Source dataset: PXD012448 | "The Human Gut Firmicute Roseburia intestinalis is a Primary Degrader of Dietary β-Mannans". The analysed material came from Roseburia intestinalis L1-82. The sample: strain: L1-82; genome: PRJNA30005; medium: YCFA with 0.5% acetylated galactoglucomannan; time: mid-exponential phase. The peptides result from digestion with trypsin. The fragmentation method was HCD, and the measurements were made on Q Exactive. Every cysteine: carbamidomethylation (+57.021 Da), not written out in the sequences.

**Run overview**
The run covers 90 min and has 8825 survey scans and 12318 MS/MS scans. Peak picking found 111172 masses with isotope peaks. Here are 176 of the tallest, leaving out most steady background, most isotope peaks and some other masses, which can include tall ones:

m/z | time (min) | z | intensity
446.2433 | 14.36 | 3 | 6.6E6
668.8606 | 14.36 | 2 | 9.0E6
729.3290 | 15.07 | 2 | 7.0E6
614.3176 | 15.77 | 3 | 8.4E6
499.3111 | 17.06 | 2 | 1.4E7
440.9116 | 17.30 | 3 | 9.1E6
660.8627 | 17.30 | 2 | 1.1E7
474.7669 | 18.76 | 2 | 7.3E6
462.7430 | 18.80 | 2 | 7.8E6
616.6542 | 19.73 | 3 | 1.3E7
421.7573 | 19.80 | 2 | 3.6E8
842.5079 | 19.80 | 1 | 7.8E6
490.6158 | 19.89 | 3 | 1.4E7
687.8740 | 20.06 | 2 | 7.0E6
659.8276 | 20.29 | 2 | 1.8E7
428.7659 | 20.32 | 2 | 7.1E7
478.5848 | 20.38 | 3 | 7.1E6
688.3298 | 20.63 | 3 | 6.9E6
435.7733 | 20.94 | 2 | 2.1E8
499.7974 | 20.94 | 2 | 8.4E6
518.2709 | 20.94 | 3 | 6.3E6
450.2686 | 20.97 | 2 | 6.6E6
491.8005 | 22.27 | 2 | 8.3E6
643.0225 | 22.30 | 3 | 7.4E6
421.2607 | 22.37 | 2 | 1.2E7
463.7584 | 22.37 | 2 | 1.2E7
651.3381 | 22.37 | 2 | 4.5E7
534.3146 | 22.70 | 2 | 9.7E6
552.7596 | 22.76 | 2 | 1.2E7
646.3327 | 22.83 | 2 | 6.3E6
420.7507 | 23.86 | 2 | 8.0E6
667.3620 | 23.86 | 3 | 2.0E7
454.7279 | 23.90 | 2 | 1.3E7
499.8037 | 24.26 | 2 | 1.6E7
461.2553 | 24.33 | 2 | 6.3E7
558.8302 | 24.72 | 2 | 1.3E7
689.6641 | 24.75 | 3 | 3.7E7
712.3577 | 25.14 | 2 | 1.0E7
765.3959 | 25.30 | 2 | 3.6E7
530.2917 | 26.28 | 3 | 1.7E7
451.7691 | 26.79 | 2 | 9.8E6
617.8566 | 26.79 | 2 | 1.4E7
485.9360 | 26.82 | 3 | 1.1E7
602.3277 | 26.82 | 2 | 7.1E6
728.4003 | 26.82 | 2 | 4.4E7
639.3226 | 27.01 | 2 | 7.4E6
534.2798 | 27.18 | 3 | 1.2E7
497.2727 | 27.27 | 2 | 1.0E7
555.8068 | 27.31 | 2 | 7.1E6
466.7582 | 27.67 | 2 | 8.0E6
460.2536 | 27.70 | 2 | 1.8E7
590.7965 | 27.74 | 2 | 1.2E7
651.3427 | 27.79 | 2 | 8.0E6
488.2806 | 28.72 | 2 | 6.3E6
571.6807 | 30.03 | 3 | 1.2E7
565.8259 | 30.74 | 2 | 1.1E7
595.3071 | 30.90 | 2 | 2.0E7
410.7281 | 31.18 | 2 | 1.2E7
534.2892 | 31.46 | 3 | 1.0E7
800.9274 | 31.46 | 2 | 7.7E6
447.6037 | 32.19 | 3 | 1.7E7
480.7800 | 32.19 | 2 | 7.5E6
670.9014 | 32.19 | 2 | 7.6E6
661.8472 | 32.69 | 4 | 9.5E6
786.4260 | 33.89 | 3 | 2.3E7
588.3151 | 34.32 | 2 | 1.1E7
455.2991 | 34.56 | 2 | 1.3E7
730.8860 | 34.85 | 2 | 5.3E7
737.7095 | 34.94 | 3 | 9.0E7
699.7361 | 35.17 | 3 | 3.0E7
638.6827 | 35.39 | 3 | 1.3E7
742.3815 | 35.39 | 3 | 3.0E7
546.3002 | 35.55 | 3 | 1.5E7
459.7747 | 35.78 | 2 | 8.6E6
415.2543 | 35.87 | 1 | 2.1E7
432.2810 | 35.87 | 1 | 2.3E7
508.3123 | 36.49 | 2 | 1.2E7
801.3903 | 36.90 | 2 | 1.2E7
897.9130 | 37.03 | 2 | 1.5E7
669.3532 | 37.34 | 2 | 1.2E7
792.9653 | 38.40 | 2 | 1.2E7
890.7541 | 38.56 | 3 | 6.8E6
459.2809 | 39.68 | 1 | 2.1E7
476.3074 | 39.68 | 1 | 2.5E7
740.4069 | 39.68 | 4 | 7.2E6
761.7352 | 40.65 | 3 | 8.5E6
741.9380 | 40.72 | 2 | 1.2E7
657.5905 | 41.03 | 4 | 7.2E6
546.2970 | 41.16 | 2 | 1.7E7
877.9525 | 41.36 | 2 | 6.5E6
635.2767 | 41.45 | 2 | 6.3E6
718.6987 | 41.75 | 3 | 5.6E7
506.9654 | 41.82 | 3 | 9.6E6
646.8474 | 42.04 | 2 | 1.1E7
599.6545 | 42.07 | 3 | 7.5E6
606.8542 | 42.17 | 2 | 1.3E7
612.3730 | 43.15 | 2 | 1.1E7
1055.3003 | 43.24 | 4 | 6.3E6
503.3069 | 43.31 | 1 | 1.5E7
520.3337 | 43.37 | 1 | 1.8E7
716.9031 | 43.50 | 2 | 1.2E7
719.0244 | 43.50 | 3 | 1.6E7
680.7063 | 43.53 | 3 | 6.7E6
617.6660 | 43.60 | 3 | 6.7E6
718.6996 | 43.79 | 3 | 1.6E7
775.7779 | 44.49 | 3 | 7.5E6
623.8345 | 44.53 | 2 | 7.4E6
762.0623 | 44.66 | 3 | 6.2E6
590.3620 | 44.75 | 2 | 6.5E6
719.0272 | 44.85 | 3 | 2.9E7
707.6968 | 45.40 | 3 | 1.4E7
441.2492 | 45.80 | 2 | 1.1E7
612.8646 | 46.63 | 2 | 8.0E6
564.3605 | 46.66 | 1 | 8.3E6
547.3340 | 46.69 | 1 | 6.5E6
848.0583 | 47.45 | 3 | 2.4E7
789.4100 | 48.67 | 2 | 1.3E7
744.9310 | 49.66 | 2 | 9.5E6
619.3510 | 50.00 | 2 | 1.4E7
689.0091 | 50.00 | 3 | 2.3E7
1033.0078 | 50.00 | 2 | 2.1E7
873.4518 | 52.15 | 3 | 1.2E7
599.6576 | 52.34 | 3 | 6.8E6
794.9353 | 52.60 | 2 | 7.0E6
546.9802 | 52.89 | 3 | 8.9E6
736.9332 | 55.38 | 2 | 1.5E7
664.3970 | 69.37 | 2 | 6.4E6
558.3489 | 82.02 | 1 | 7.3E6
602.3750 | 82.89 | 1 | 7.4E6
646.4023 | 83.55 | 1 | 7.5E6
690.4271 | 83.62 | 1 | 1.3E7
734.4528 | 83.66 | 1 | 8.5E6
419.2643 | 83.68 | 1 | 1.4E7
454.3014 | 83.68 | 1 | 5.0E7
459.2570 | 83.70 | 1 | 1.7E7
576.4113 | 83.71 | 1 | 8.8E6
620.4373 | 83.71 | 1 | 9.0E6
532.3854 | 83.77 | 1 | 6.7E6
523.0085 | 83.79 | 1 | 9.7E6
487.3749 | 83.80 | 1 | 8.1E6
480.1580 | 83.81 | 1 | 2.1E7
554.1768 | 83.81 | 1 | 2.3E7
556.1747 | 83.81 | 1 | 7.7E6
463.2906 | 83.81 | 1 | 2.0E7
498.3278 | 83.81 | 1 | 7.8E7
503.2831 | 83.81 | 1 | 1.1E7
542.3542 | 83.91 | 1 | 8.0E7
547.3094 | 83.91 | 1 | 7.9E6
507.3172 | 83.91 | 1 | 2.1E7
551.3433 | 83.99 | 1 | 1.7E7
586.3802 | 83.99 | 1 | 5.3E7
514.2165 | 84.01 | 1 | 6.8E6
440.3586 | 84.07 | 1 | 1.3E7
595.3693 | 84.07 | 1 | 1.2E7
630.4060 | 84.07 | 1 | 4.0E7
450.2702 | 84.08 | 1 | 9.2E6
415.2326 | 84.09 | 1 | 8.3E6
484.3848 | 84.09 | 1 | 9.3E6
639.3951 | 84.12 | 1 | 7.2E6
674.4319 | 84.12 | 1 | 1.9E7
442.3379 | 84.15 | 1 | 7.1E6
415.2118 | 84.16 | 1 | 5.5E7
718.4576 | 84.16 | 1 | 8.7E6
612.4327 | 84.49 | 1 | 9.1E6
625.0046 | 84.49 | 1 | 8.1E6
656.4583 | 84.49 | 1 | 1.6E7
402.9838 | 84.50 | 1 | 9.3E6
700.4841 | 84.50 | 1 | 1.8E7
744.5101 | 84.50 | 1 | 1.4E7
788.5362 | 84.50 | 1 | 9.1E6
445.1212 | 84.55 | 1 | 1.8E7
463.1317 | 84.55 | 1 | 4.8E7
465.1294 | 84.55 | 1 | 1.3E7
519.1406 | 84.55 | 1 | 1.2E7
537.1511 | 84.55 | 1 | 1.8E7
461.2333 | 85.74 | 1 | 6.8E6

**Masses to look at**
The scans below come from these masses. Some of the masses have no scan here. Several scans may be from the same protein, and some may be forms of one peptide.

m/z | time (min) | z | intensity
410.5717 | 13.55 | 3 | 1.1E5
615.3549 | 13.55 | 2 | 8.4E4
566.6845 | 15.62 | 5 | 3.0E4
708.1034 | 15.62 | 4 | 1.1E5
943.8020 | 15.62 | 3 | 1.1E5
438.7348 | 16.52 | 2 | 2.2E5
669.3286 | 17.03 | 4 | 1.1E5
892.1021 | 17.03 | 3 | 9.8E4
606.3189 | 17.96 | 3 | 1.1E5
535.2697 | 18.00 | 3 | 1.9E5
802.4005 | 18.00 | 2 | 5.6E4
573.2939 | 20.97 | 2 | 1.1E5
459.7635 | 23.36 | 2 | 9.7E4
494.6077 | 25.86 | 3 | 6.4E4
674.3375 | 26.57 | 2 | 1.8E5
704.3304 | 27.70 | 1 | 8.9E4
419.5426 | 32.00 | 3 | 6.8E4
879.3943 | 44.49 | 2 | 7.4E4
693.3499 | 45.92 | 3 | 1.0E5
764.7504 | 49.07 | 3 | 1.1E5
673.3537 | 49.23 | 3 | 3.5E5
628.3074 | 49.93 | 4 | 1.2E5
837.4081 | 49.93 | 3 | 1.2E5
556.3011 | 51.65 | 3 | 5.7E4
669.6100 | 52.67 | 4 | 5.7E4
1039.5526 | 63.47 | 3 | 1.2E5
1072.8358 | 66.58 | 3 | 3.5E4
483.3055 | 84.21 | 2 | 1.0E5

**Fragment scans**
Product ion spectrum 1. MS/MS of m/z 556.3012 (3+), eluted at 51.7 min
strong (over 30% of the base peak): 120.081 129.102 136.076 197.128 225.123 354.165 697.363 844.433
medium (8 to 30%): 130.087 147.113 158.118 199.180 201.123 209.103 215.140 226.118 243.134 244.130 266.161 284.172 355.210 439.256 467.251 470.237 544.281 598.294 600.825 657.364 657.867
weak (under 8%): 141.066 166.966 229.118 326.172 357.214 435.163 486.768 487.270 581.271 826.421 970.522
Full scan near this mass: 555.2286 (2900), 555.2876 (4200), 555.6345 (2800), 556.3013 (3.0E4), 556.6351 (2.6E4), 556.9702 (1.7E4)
Peak labels:
m/z 147.113: y(1) +K
m/z 486.768: y(9)^2
m/z 544.281: y(10)^2 +D
m/z 600.825: y(11)^2 +L
m/z 225.123: b(2) +(pyro)-QI
m/z 467.251: b(4) +IE
m/z 129.102: y(1)-H2O
m/z 130.087: y(1)-NH3
m/z 197.128: a(2)
m/z 439.256: a(4)
m/z 487.270: y(9)^2 iso1
Assignment: (pyro)-QIIELDEIPLTQSGK
Probability correct: 40%
Other candidates: another sequence or form (prob. 60%)
Source protein: AMP-binding enzyme (fadD, C7GG61), if the peptide is right

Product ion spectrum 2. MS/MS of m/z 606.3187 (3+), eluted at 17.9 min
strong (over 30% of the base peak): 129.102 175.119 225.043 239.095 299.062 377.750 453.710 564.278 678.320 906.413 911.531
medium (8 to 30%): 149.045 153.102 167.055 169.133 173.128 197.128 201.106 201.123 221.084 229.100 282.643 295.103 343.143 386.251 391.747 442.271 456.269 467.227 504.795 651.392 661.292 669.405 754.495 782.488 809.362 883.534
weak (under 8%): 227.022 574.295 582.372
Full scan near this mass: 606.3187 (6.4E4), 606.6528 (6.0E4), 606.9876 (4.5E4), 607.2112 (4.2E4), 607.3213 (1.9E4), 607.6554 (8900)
Peak labels:
m/z 175.119: y(1) +R
m/z 467.227: y(3) +YE
m/z 564.278: y(4) +P
m/z 282.643: y(4)^2
m/z 678.320: y(5) +N
m/z 809.362: y(6) +M
m/z 906.413: y(7) +P
m/z 453.710: y(7)^2
m/z 386.251: b(3) +TKR
m/z 582.372: b(5) +PV
m/z 669.405: b(6) +S
m/z 782.488: b(7) +L
m/z 391.747: b(7)^2
m/z 911.531: b(8) +E
m/z 456.269: b(8)^2
m/z 504.795: b(9)^2 +P
m/z 661.292: y(5)-NH3
m/z 651.392: b(6)-H2O
m/z 754.495: a(7)
m/z 883.534: a(8)
m/z 169.133: int(PV-CO)
m/z 173.128: int(SL-CO)
m/z 197.128: int(PV)
m/z 201.106: int(PM-CO)
m/z 201.123: int(SL)
m/z 229.100: int(PM)
m/z 343.143: int(PMN)
Assignment: TKRPVSLEPMNPYER
Probability correct: 99%
Source protein: RNA-binding protein KhpB (khpB, C7GCL1)

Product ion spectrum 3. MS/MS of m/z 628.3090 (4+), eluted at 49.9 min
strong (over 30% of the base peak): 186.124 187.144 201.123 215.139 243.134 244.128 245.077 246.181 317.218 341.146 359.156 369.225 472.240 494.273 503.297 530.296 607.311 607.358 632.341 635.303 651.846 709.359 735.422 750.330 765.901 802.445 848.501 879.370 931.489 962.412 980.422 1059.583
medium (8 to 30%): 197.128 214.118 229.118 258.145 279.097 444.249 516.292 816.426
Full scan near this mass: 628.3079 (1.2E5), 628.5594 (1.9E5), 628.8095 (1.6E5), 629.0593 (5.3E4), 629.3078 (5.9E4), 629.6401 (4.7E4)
Peak labels:
m/z 246.181: y(2) +VK
m/z 317.218: y(3) +A
m/z 503.297: y(4) +W
m/z 632.341: y(5) +E
m/z 802.445: y(7) +GI
m/z 931.489: y(8) +E
m/z 1059.583: y(9) +K
m/z 530.296: y(9)^2
m/z 651.846: y(11)^2 +GW
m/z 709.359: y(12)^2 +D
m/z 765.901: y(13)^2 +L
m/z 816.426: y(14)^2 +T
m/z 244.128: b(2) +KD
m/z 359.156: b(3) +D
m/z 472.240: b(4) +L
m/z 635.303: b(5) +Y
m/z 750.330: b(6) +D
m/z 879.370: b(7) +E
m/z 980.422: b(8) +T
m/z 341.146: b(3)-H2O
m/z 962.412: b(8)-H2O
m/z 607.311: a(5)
m/z 187.144: int(TL-CO)
m/z 197.128: int(TL-H2O)
m/z 201.123: int(DL-CO)
m/z 215.139: int(TL)
m/z 229.118: int(DL)
m/z 243.134: int(IE)
m/z 245.077: int(DE)
m/z 258.145: int(KE)
m/z 279.097: int(YD)
Assignment: KDDLYDETLDGWKEGIEWAVK
Probability correct: 99%
Source protein: PpiC domain-containing protein (RIL182_03469, A0AAQ2Z7Y4)

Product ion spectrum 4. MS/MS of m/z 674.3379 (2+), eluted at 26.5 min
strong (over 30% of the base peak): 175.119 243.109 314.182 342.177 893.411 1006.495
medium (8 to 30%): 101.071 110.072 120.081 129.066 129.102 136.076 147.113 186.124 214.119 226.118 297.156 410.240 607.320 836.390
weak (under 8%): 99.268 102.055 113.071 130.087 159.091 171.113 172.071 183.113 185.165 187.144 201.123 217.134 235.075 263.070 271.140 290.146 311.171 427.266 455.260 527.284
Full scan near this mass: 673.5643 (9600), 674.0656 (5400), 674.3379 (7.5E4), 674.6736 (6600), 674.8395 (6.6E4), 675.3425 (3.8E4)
Peak labels:
m/z 175.119: y(1) +R
m/z 290.146: y(2) +D
m/z 607.320: y(5) +FAV
m/z 836.390: y(8) +GGD
m/z 893.411: y(9) +G
m/z 1006.495: y(10) +I
m/z 129.066: b(2) +AG
m/z 243.109: b(3) +N
m/z 342.177: b(4) +V
m/z 455.260: b(5) +I
m/z 101.071: a(2)
m/z 314.182: a(4)
m/z 427.266: a(5)
m/z 171.113: int(IG)
m/z 172.071: int(GN)
m/z 186.124: int(NV-CO)
m/z 214.119: int(NV)
m/z 271.140: int(GNV)
m/z 120.081: immonium F
Assignment: AGNVIGGGDFAVDR
Probability correct: 99%
Source protein: CDP-glucose 4,6-dehydratase (rfbG, C7G9D2)

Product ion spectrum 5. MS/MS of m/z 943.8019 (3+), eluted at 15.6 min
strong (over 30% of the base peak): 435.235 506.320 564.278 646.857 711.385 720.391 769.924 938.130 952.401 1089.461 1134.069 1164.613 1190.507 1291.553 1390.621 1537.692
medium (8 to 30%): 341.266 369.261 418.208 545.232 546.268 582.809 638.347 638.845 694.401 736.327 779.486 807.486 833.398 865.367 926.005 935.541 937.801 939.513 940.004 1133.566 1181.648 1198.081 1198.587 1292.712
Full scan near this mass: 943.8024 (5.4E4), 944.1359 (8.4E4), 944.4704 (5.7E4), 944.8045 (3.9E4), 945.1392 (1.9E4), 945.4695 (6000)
Peak labels:
m/z 435.235: y(3) +PYR
m/z 564.278: y(4) +E
m/z 736.327: y(6) +GD
m/z 865.367: y(7) +E
m/z 952.401: y(8) +S
m/z 1089.461: y(9) +H
m/z 545.232: y(9)^2
m/z 1190.507: y(10) +T
m/z 1291.553: y(11) +T
m/z 1390.621: y(12) +V
m/z 1537.692: y(13) +F
m/z 833.398: y(14)^2 +K
m/z 369.261: b(3) +RVI
m/z 506.320: b(4) +H
m/z 694.401: b(6) +ST
m/z 807.486: b(7) +L
m/z 935.541: b(8) +Q
m/z 1164.613: b(10) +ND
m/z 582.809: b(10)^2
m/z 1292.712: b(11) +K
m/z 646.857: b(11)^2
m/z 720.391: b(12)^2 +F
m/z 769.924: b(13)^2 +V
m/z 1133.566: b(20)^2
m/z 1198.081: b(21)^2 +E
m/z 418.208: y(3)-NH3
m/z 546.268: y(4)-H2O
m/z 638.347: b(11)-NH3^2
m/z 711.385: b(12)-H2O^2
m/z 341.266: a(3)
m/z 779.486: a(7)
m/z 937.801: prec-H2O^3
m/z 938.130: prec-NH3^3
m/z 638.845: b(11)-NH3^2 iso1
m/z 1134.069: b(20)^2 iso1
m/z 1198.587: b(21)^2 iso1
Assignment: RVIHSTLQNDKFVTTHSEGDEPYR
Probability correct: 99%
Source protein: RNA-binding protein KhpB (khpB, C7GCL1)

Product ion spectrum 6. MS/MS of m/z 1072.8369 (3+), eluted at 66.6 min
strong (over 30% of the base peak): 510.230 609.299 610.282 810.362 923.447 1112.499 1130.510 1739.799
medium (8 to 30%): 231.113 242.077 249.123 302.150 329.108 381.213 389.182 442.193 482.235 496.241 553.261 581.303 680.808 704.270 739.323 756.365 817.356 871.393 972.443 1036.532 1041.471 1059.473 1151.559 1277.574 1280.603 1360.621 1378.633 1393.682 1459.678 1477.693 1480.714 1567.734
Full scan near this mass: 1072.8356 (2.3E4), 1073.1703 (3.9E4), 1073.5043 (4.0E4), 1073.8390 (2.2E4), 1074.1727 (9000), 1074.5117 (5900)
Peak labels:
m/z 381.213: y(3) +YAK
m/z 496.241: y(4) +D
m/z 553.261: y(5) +G
m/z 610.282: y(6) +G
m/z 739.323: y(7) +E
m/z 810.362: y(8) +A
m/z 923.447: y(9) +I
m/z 1036.532: y(10) +L
m/z 1151.559: y(11) +D
m/z 1280.603: y(12) +E
m/z 1393.682: y(13) +L
m/z 1480.714: y(14) +S
m/z 1567.734: y(15) +S
m/z 1739.799: y(17) +N(deam)G
m/z 510.230: b(5)
m/z 609.299: b(6) +V
m/z 756.365: b(7) +F
m/z 871.393: b(8) +D
m/z 972.443: b(9) +T
m/z 1059.473: b(10) +S
m/z 1130.510: b(11) +A
m/z 1277.574: b(12) +F
m/z 1378.633: b(13) +T
m/z 1477.693: b(14) +V
m/z 242.077: b(3)-H2O
m/z 1041.471: b(10)-H2O
m/z 1112.499: b(11)-H2O
m/z 1360.621: b(13)-H2O
m/z 680.808: b(13)-H2O^2
m/z 1459.678: b(14)-H2O
m/z 482.235: a(5)
m/z 581.303: a(6)
m/z 231.113: int(FT-H2O)
m/z 249.123: int(FT)
Assignment: DGSLHVFDTSAFTVN(deam)GSSLEDLIAEGGDYAK
Probability correct: 90%
Source protein: Basic membrane protein (ROSINTL182_07834, C7GD32)

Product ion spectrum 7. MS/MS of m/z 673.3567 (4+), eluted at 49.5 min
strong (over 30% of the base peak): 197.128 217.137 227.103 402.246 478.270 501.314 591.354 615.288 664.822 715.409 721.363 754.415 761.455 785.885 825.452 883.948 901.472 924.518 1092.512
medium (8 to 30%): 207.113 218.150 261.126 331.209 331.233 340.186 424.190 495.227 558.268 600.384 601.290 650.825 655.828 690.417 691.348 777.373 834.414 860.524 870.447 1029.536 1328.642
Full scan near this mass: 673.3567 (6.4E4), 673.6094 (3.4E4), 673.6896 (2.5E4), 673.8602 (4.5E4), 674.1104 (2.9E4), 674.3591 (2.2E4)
Peak labels:
m/z 218.150: y(2) +AK
m/z 331.233: y(3) +I
m/z 478.270: y(4) +M(ox)
m/z 591.354: y(5) +L
m/z 754.415: y(6) +Y
m/z 825.452: y(7) +A
m/z 924.518: y(8) +V
m/z 1092.512: b(9)
m/z 615.288: b(10)^2 +H
m/z 1328.642: b(11) +V
m/z 664.822: b(11)^2
m/z 721.363: b(12)^2 +L
m/z 785.885: b(13)^2 +E
m/z 834.414: b(14)^2 +P
m/z 883.948: b(15)^2 +V
m/z 690.417: y(6)-CH4SO
m/z 761.455: y(7)-CH4SO
m/z 860.524: y(8)-CH4SO
m/z 777.373: b(13)-NH3^2
m/z 197.128: int(PV)
m/z 227.103: int(EP)
m/z 261.126: int(LM(ox))
m/z 340.186: int(LEP)
m/z 424.190: int(YLM(ox))
m/z 495.227: int(AYLM(ox))
Assignment: NPFSTRPYEHVLEPVVAYLM(ox)IAK
Probability correct: 99%
Source protein: CDP-glucose 4,6-dehydratase (rfbG, C7G9D2)
Probably mixed in: LMGEFLINAQGEDVVAGVR, 3+, precursor 673.36. Ions: y(3) 331.209, y(4) 402.246, y(5) 501.314, y(6) 600.384, b(6) 691.348, y(7) 715.409, y(9) 901.472, y(10) 1029.536

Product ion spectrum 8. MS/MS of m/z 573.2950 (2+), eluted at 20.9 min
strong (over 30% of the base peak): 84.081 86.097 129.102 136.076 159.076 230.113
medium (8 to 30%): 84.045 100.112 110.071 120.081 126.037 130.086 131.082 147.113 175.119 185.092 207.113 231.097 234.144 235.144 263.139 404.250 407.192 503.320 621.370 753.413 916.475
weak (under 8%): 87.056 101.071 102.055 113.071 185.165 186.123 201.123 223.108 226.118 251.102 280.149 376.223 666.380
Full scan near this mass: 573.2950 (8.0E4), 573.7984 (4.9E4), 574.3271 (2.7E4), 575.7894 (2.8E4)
Peak labels:
m/z 147.113: y(1) +K
m/z 234.144: y(2) +S
m/z 404.250: y(4) +GI
m/z 503.320: y(5) +V
m/z 666.380: y(6) +Y
m/z 753.413: y(7) +S
m/z 916.475: y(8) +Y
m/z 159.076: b(2) +TG
m/z 230.113: b(3) +A
m/z 129.102: y(1)-H2O
m/z 130.086: y(1)-NH3
m/z 131.082: a(2)
m/z 201.123: int(IS)
m/z 223.108: int(YS-CO)
m/z 235.144: int(YV-CO)
m/z 251.102: int(YS)
m/z 263.139: int(YV)
m/z 407.192: int(SYVG)
m/z 84.081: immonium K-NH3
m/z 86.097: immonium L/I
m/z 136.076: immonium Y
Assignment: TGAYSYVGISK
Probability correct: 99%
Source protein: PpiC domain-containing protein (RIL182_03469, A0AAQ2Z7Y4)

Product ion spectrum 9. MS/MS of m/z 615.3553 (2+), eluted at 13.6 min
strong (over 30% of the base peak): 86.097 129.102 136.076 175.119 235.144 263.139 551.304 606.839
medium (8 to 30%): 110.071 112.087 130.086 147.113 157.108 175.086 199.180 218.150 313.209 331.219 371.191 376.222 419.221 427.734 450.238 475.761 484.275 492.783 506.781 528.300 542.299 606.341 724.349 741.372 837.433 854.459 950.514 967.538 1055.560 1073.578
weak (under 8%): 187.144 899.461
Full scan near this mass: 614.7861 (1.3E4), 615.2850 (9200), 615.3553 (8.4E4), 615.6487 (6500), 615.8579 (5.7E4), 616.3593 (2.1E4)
Peak labels:
m/z 147.113: y(1) +K
m/z 218.150: y(2) +A
m/z 313.209: b(2) +RR
m/z 899.461: b(7)
m/z 450.238: b(7)^2
m/z 506.781: b(8)^2 +L
m/z 542.299: b(9)^2 +A
m/z 129.102: y(1)-H2O
m/z 130.086: y(1)-NH3
m/z 528.300: y(9)-H2O^2
m/z 606.341: prec-H2O^2
m/z 606.839: prec-NH3^2
m/z 86.097: immonium L/I
m/z 112.087: immonium R-NH3
Assignment: RRETLENLAK
Probability correct: 99%
Source protein: RNA-binding protein KhpB (khpB, C7GCL1)
Probably mixed in: YVIIGHSERR, 2+, precursor 615.34. Ions: y(1) 175.119, b(2) 263.139, y(2) 331.219, b(3) 376.222, y(6) 741.372, y(7) 854.459, y(8) 967.538, b(9) 1055.560

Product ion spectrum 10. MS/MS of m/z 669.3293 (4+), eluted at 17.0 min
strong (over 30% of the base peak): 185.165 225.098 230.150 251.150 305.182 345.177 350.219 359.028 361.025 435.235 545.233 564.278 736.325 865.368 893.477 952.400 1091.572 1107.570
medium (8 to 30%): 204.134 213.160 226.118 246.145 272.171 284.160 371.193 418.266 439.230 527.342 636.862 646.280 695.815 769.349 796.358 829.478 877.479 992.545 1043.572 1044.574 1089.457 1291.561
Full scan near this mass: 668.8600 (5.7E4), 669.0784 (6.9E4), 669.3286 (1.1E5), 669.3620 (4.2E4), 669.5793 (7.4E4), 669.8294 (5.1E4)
Peak labels:
m/z 435.235: y(3) +PYR
m/z 564.278: y(4) +E
m/z 736.325: y(6) +GD
m/z 865.368: y(7) +E
m/z 952.400: y(8) +S
m/z 1089.457: y(9) +H
m/z 545.233: y(9)^2
m/z 1291.561: y(11) +TT
m/z 646.280: y(11)^2
m/z 695.815: y(12)^2 +V
m/z 769.349: y(13)^2 +F
m/z 213.160: b(2) +VI
m/z 350.219: b(3) +H
m/z 893.477: b(8)
m/z 185.165: a(2)
m/z 225.098: int(HS)
m/z 251.150: int(IH)
m/z 439.230: int(IHST)
Assignment: VIHSTLQNDKFVTTHSEGDEPYR as its M+1 isotope
Probability correct: 90%
Other candidates: VIHSTLQN(deam)DKFVTTHSEGDEPYR (prob. 5%)
The extra dalton could be deamidation or an isotope peak.
Source protein: RNA-binding protein KhpB (khpB, C7GCL1)

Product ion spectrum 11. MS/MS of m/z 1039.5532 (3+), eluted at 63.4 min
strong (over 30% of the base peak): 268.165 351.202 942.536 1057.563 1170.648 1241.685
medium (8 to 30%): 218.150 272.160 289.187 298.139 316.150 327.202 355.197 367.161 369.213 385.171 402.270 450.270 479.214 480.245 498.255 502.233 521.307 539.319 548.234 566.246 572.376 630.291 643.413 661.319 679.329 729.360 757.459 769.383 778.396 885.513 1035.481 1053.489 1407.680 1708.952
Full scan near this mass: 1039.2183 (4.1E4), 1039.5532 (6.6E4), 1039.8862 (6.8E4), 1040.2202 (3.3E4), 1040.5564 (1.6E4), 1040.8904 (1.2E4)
Peak labels: no ion series assigned
Assignment: not identified

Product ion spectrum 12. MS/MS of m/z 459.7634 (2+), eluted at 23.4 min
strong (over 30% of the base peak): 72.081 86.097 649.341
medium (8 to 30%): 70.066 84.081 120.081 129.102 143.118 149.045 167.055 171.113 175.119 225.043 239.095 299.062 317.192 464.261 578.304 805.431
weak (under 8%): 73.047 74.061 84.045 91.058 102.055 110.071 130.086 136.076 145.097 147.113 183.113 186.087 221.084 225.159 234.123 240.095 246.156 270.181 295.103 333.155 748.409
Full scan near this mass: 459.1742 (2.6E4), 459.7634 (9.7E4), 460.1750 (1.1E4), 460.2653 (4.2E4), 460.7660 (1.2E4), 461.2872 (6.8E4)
Peak labels:
m/z 175.119: y(1) +R
m/z 246.156: y(2) +A
m/z 317.192: y(3) +A
m/z 464.261: y(4) +F
m/z 578.304: y(5) +N
m/z 649.341: y(6) +A
m/z 748.409: y(7) +V
m/z 805.431: y(8) +G
m/z 171.113: b(2) +LG
m/z 270.181: b(3) +V
m/z 143.118: a(2)
m/z 186.087: int(AN)
m/z 333.155: int(ANF)
m/z 72.081: immonium V
m/z 86.097: immonium L/I
m/z 120.081: immonium F
Assignment: LGVANFAAR
Probability correct: 99%
Source protein: PpiC domain-containing protein (RIL182_03469, A0AAQ2Z7Y4)

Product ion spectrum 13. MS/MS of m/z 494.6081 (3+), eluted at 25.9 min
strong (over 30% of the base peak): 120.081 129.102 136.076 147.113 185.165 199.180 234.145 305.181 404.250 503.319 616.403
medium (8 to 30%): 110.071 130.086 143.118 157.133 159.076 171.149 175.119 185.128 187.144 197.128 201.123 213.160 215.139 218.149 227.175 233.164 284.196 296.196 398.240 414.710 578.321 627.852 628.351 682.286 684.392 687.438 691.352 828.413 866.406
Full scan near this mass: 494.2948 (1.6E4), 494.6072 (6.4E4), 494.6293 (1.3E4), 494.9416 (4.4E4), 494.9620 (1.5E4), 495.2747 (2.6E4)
Peak labels:
m/z 147.113: y(1) +K
m/z 218.149: y(2) +A
m/z 305.181: y(3) +S
m/z 404.250: y(4) +V
m/z 503.319: y(5) +V
m/z 616.403: y(6) +L
m/z 687.438: y(7) +A
m/z 682.286: b(5)
m/z 866.406: b(7) +LA
m/z 129.102: y(1)-H2O
m/z 130.086: y(1)-NH3
m/z 201.123: y(2)-NH3
m/z 284.196: int(ALV)
m/z 136.076: immonium Y
Assignment: M(ox)NKYELALVVSAK
Probability correct: 99%
Source protein: Small ribosomal subunit protein bS6 (rpsF, C7G9A9)

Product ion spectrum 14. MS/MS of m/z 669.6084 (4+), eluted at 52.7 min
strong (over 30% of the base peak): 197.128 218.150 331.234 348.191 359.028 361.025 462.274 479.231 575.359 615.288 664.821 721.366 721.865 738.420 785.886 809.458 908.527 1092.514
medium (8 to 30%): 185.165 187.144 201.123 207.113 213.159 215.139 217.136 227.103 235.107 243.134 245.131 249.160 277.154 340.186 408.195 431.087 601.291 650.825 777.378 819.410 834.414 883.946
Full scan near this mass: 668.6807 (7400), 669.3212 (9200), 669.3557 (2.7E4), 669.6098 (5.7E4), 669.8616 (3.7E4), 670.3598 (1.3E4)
Peak labels:
m/z 218.150: y(2) +AK
m/z 331.234: y(3) +I
m/z 462.274: y(4) +M
m/z 575.359: y(5) +L
m/z 738.420: y(6) +Y
m/z 809.458: y(7) +A
m/z 908.527: y(8) +V
m/z 1092.514: b(9)
m/z 615.288: b(10)^2 +H
m/z 664.821: b(11)^2 +V
m/z 721.366: b(12)^2 +L
m/z 785.886: b(13)^2 +E
m/z 834.414: b(14)^2 +P
m/z 883.946: b(15)^2 +V
m/z 201.123: y(2)-NH3
m/z 777.378: b(13)-NH3^2
m/z 185.165: int(VL-CO)
m/z 197.128: int(PV)
m/z 207.113: int(FS-CO)
m/z 213.159: int(VL)
m/z 215.139: int(LE-CO)
m/z 217.136: int(LM-CO)
m/z 227.103: int(EP)
m/z 235.107: int(FS)
m/z 243.134: int(LE)
m/z 245.131: int(LM)
m/z 249.160: int(YL-CO)
m/z 277.154: int(YL)
m/z 340.186: int(LEP)
m/z 348.191: int(AYL)
m/z 408.195: int(YLM)
m/z 479.231: int(AYLM)
m/z 721.865: b(12)^2 iso1
Assignment: NPFSTRPYEHVLEPVVAYLMIAK as its M+1 isotope
Probability correct: 99%
Source protein: CDP-glucose 4,6-dehydratase (rfbG, C7G9D2)

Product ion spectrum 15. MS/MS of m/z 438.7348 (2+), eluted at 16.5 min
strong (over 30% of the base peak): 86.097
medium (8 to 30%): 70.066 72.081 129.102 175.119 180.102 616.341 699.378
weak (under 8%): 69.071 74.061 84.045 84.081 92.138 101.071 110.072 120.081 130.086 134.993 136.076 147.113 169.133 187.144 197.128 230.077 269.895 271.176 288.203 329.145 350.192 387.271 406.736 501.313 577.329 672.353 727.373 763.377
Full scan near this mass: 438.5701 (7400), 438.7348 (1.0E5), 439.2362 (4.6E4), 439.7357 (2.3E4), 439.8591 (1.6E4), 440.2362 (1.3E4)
Peak labels:
m/z 175.119: y(1) +R
m/z 288.203: y(2) +L
m/z 387.271: y(3) +V
m/z 501.313: y(4) +N
m/z 616.341: y(5) +D
m/z 763.377: y(6) +M(ox)
m/z 271.176: y(2)-NH3
m/z 699.378: y(6)-CH4SO
m/z 197.128: b(2)-CH4SO
m/z 406.736: prec-CH4SO^2
m/z 230.077: int(DN)
m/z 329.145: int(DNV)
m/z 72.081: immonium V
m/z 86.097: immonium L/I
Assignment: IM(ox)DNVLR
Probability correct: 99%
Source protein: Small ribosomal subunit protein bS6 (rpsF, C7G9A9)

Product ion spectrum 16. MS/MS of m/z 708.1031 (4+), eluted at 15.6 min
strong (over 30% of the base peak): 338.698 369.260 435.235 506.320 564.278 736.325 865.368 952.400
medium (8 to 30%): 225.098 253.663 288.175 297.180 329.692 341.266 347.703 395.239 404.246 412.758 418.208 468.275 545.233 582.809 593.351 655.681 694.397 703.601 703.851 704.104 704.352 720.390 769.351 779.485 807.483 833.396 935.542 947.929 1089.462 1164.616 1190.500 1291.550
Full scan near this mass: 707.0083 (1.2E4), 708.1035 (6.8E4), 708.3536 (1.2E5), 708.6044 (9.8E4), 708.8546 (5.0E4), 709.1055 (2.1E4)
The same neutral mass as scan 5, in a different charge state and at about the same time. The peaks in common include scan 5's y(6), y(7), y(8), y(9), y(9)^2, y(10), y(11) and y(14)^2.
Peak labels:
m/z 435.235: y(3) +PYR
m/z 564.278: y(4) +E
m/z 736.325: y(6) +GD
m/z 865.368: y(7) +E
m/z 952.400: y(8) +S
m/z 1089.462: y(9) +H
m/z 545.233: y(9)^2
m/z 1190.500: y(10) +T
m/z 1291.550: y(11) +T
m/z 769.351: y(13)^2 +FV
m/z 833.396: y(14)^2 +K
m/z 947.929: y(16)^2 +ND
m/z 369.260: b(3) +RVI
m/z 506.320: b(4) +H
m/z 253.663: b(4)^2
m/z 593.351: b(5) +S
m/z 297.180: b(5)^2
m/z 694.397: b(6) +T
m/z 347.703: b(6)^2
m/z 807.483: b(7) +L
m/z 404.246: b(7)^2
m/z 935.542: b(8) +Q
m/z 468.275: b(8)^2
m/z 1164.616: b(10) +ND
m/z 582.809: b(10)^2
m/z 720.390: b(12)^2 +KF
m/z 655.681: b(17)^3
m/z 418.208: y(3)-NH3
m/z 288.175: b(5)-H2O^2
m/z 338.698: b(6)-H2O^2
m/z 395.239: b(7)-H2O^2
m/z 341.266: a(3)
m/z 779.485: a(7)
m/z 703.601: prec-H2O^4
m/z 703.851: prec-NH3^4
m/z 225.098: int(HS)
m/z 704.104: prec-NH3^4 iso1
m/z 704.352: prec-NH3^4 iso2
Assignment: RVIHSTLQNDKFVTTHSEGDEPYR
Probability correct: 99%
Source protein: RNA-binding protein KhpB (khpB, C7GCL1)

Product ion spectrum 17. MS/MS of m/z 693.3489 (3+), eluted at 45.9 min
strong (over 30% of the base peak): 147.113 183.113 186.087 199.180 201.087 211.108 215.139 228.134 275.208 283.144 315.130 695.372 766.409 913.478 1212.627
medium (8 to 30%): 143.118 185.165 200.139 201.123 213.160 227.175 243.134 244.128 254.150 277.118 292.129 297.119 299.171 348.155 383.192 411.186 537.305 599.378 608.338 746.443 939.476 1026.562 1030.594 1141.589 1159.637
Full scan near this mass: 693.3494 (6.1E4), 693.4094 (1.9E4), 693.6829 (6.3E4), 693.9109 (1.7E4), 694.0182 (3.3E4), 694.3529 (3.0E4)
Peak labels:
m/z 147.113: y(1) +K
m/z 275.208: y(2) +K
m/z 537.305: y(4) +FD
m/z 608.338: y(5) +A
m/z 695.372: y(6) +S
m/z 766.409: y(7) +A
m/z 913.478: y(8) +F
m/z 1026.562: y(9) +I
m/z 1141.589: y(10) +D
m/z 1212.627: y(11) +A
m/z 228.134: b(2) +LN
m/z 299.171: b(3) +A
m/z 211.108: b(2)-NH3
m/z 411.186: b(4)-NH3
m/z 200.139: a(2)
m/z 186.087: int(NA)
m/z 201.087: int(AE)
m/z 244.128: int(DK)
m/z 277.118: int(EF)
m/z 292.129: int(YQ)
m/z 297.119: int(NAE-H2O)
m/z 315.130: int(NAE)
m/z 348.155: int(AEF)
Assignment: LNAEFYQADIFASAFDKK
Probability correct: 99%
Source protein: Serine proteinase inhibitor (RIL182_03190, C7G740)
Probably mixed in: ILEGQVFPELIK, 2+, precursor 693.41. Ions: b(2) 227.175, y(5) 599.378, y(6) 746.443, y(9) 1030.594, y(10) 1159.637

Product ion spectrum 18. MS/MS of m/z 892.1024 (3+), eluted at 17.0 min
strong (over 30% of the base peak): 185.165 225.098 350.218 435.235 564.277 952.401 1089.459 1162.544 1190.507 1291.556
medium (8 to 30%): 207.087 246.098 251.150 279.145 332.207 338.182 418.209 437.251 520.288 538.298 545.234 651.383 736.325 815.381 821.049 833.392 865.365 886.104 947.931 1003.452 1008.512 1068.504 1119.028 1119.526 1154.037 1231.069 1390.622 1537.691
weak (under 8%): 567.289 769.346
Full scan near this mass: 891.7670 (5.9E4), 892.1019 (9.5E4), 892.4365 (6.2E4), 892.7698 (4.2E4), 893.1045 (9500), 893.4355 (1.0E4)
Peak labels:
m/z 338.182: y(2) +YR
m/z 435.235: y(3) +P
m/z 564.277: y(4) +E
m/z 736.325: y(6) +GD
m/z 865.365: y(7) +E
m/z 952.401: y(8) +S
m/z 1089.459: y(9) +H
m/z 545.234: y(9)^2
m/z 1190.507: y(10) +T
m/z 1291.556: y(11) +T
m/z 1390.622: y(12) +V
m/z 1537.691: y(13) +F
m/z 769.346: y(13)^2
m/z 833.392: y(14)^2 +K
m/z 947.931: y(16)^2 +ND
m/z 1068.504: y(18)^2 +LQ
m/z 1119.028: y(19)^2 +T
m/z 1162.544: y(20)^2 +S
m/z 1231.069: y(21)^2 +H
m/z 821.049: y(21)^3
m/z 350.218: b(3) +VIH
m/z 437.251: b(4) +S
m/z 538.298: b(5) +T
m/z 651.383: b(6) +L
m/z 1008.512: b(9) +QND
m/z 418.209: y(3)-NH3
m/z 1003.452: y(17)-NH3^2
m/z 1154.037: y(20)-NH3^2
m/z 332.207: b(3)-H2O
m/z 520.288: b(5)-H2O
m/z 185.165: a(2)
m/z 207.087: int(HS-H2O)
m/z 225.098: int(HS)
m/z 251.150: int(IH)
m/z 1119.526: y(19)^2 iso1
Assignment: VIHSTLQNDKFVTTHSEGDEPYR as its M+1 isotope
Probability correct: 99%
Source protein: RNA-binding protein KhpB (khpB, C7GCL1)

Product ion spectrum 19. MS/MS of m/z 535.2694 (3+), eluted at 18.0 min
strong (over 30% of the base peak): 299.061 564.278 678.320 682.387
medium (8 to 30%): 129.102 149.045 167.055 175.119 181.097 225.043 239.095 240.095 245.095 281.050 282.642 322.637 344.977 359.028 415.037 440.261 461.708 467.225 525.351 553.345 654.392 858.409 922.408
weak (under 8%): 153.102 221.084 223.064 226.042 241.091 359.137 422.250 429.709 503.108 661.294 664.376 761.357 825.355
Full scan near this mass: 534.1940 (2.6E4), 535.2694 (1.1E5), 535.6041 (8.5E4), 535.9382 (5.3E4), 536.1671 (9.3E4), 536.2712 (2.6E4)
Relative to scan 2, the neutral mass is about 213.15 Da lighter. Shared peaks include that scan's y(1), y(3), y(4), y(4)^2 and y(5).
Peak labels:
m/z 175.119: y(1) +R
m/z 467.225: y(3) +YE
m/z 564.278: y(4) +P
m/z 282.642: y(4)^2
m/z 678.320: y(5) +N
m/z 825.355: y(6) +M(ox)
m/z 922.408: y(7) +P
m/z 461.708: y(7)^2
m/z 440.261: b(4)
m/z 553.345: b(5) +L
m/z 682.387: b(6) +E
m/z 661.294: y(5)-NH3
m/z 761.357: y(6)-CH4SO
m/z 858.409: y(7)-CH4SO
m/z 429.709: y(7)-CH4SO^2
m/z 422.250: b(4)-H2O
m/z 664.376: b(6)-H2O
m/z 525.351: a(5)
m/z 654.392: a(6)
m/z 245.095: int(PM(ox))
m/z 359.137: int(PM(ox)N)
Assignment: RPVSLEPM(ox)NPYER
Probability correct: 99%
Source protein: RNA-binding protein KhpB (khpB, C7GCL1)

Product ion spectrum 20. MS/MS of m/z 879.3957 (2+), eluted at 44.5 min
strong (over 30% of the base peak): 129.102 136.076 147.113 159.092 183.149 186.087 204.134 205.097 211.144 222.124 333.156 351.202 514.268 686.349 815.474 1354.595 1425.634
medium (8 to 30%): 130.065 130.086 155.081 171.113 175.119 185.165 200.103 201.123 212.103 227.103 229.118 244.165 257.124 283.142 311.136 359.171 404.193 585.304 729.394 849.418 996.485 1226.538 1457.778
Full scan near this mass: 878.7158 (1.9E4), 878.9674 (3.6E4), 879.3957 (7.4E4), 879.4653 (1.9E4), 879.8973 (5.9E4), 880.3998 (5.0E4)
Peak labels:
m/z 147.113: y(1) +K
m/z 204.134: y(2) +G
m/z 351.202: y(3) +F
m/z 514.268: y(4) +Y
m/z 585.304: y(5) +A
m/z 686.349: y(6) +T
m/z 849.418: y(7) +Y
m/z 996.485: y(8) +F
m/z 1226.538: y(10) +DD
m/z 1354.595: y(12) +GA
m/z 1425.634: y(13) +A
m/z 205.097: b(2) +FG
m/z 333.156: b(3) +Q
m/z 404.193: b(4) +A
m/z 129.102: y(1)-H2O
m/z 130.086: y(1)-NH3
m/z 186.087: int(GQ)
m/z 200.103: int(QA)
m/z 257.124: int(GQA)
m/z 136.076: immonium Y
Assignment: FGQAGADDFYTAYFGK
Probability correct: 99%
Source protein: PpiC domain-containing protein (RIL182_03469, A0AAQ2Z7Y4)

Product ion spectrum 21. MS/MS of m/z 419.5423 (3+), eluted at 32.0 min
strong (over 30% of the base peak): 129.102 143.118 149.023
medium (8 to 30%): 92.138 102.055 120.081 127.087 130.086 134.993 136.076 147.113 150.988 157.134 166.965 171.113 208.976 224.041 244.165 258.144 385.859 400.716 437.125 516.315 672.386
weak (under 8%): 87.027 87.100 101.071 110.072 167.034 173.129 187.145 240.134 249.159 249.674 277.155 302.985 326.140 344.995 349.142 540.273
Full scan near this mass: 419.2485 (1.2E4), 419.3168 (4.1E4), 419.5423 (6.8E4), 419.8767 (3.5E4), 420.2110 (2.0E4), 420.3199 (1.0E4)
Peak labels: no ion series assigned
Assignment: no reliable match

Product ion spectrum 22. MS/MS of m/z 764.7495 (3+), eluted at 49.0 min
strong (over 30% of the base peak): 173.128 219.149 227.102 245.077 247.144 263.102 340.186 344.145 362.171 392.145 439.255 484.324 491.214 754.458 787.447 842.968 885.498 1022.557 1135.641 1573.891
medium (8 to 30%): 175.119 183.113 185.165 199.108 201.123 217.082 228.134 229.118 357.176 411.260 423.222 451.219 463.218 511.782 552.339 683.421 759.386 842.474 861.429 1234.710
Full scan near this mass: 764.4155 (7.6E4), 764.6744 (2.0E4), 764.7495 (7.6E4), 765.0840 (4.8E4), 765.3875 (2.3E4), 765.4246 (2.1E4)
Peak labels:
m/z 175.119: y(1) +R
m/z 484.324: y(4) +PIV
m/z 683.421: y(6) +AQ
m/z 754.458: y(7) +A
m/z 885.498: y(8) +M
m/z 1022.557: y(9) +H
m/z 511.782: y(9)^2
m/z 1135.641: y(10) +I
m/z 1234.710: y(11) +V
m/z 1573.891: y(14) +PEI
m/z 787.447: y(14)^2
m/z 247.144: b(2) +VF
m/z 362.171: b(3) +D
m/z 491.214: b(4) +E
m/z 842.474: y(15)-H2O^2
m/z 842.968: y(15)-NH3^2
m/z 219.149: a(2)
m/z 463.218: a(4)
m/z 199.108: int(PE-CO)
m/z 201.123: int(EV-CO)
m/z 217.082: int(DE-CO)
m/z 227.102: int(PE)
m/z 228.134: int(VQ)
m/z 229.118: int(EV)
m/z 245.077: int(DE)
m/z 263.102: int(FD)
m/z 340.186: int(PEI)
m/z 344.145: int(DEV)
m/z 357.176: int(EVQ)
m/z 392.145: int(FDE)
m/z 439.255: int(PEIV)
m/z 552.339: int(PEIVI)
Assignment: VFDEVQPEIVIHMAAQPIVR as its M+1 isotope
Probability correct: 99%
Source protein: CDP-glucose 4,6-dehydratase (rfbG, C7G9D2)

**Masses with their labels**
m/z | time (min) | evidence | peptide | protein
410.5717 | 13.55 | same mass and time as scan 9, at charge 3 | RRETLENLAK | khpB
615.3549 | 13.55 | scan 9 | RRETLENLAK | khpB
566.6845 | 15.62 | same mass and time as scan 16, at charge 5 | RVIHSTLQNDKFVTTHSEGDEPYR | khpB
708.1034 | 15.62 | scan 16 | RVIHSTLQNDKFVTTHSEGDEPYR | khpB
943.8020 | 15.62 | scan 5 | RVIHSTLQNDKFVTTHSEGDEPYR | khpB
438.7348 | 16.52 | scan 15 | IM(ox)DNVLR | rpsF
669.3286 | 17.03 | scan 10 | VIHSTLQNDKFVTTHSEGDEPYR as its M+1 isotope | khpB
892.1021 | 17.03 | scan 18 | VIHSTLQNDKFVTTHSEGDEPYR as its M+1 isotope | khpB
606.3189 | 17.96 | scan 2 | TKRPVSLEPMNPYER | khpB
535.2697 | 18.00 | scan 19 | RPVSLEPM(ox)NPYER | khpB
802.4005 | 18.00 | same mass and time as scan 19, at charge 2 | RPVSLEPM(ox)NPYER | khpB
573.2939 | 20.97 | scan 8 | TGAYSYVGISK | PpiC domain-containing protein (A0AAQ2Z7Y4)
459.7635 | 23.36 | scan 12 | LGVANFAAR | PpiC domain-containing protein (A0AAQ2Z7Y4)
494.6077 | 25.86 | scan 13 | M(ox)NKYELALVVSAK | rpsF
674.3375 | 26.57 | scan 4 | AGNVIGGGDFAVDR | rfbG
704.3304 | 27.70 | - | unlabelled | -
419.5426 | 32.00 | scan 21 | unlabelled | -
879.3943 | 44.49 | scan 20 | FGQAGADDFYTAYFGK | PpiC domain-containing protein (A0AAQ2Z7Y4)
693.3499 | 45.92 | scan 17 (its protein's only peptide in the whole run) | LNAEFYQADIFASAFDKK | Serine proteinase inhibitor (C7G740) (rests on one peptide)
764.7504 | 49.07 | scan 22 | VFDEVQPEIVIHMAAQPIVR as its M+1 isotope | rfbG
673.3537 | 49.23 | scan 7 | NPFSTRPYEHVLEPVVAYLM(ox)IAK | rfbG
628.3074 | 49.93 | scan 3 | KDDLYDETLDGWKEGIEWAVK | PpiC domain-containing protein (A0AAQ2Z7Y4)
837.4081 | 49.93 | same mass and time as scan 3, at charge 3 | KDDLYDETLDGWKEGIEWAVK | PpiC domain-containing protein (A0AAQ2Z7Y4)
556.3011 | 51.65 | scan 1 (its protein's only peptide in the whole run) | (pyro)-QIIELDEIPLTQSGK (only a guess) | fadD, if the peptide is right (rests on one peptide)
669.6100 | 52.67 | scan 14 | NPFSTRPYEHVLEPVVAYLMIAK as its M+1 isotope | rfbG
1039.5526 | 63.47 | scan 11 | unlabelled | -
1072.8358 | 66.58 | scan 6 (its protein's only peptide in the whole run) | DGSLHVFDTSAFTVN(deam)GSSLEDLIAEGGDYAK | Basic membrane protein (C7GD32) (rests on one peptide)
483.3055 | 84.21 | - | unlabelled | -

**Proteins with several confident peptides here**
- Scans 2, 5, 9, 10, 16, 18 and 19: 5 peptides of RNA-binding protein KhpB (khpB, C7GCL1). These scans cover residues 143-152 and 161-199 of its 208 residues.
- Scans 3, 8, 12 and 20: 4 peptides of PpiC domain-containing protein (RIL182_03469, A0AAQ2Z7Y4). These scans cover residues 42-66, 175-185 and 297-317 of its 347 residues.
- Scans 4, 7, 14 and 22: 3 peptides of CDP-glucose 4,6-dehydratase (rfbG, C7G9D2). These scans cover residues 75-94, 188-201 and 220-242 of its 354 residues.
- Scans 13 and 15: 2 peptides of Small ribosomal subunit protein bS6 (rpsF, C7G9A9). These scans cover residues 1-13 and 81-87 of its 96 residues.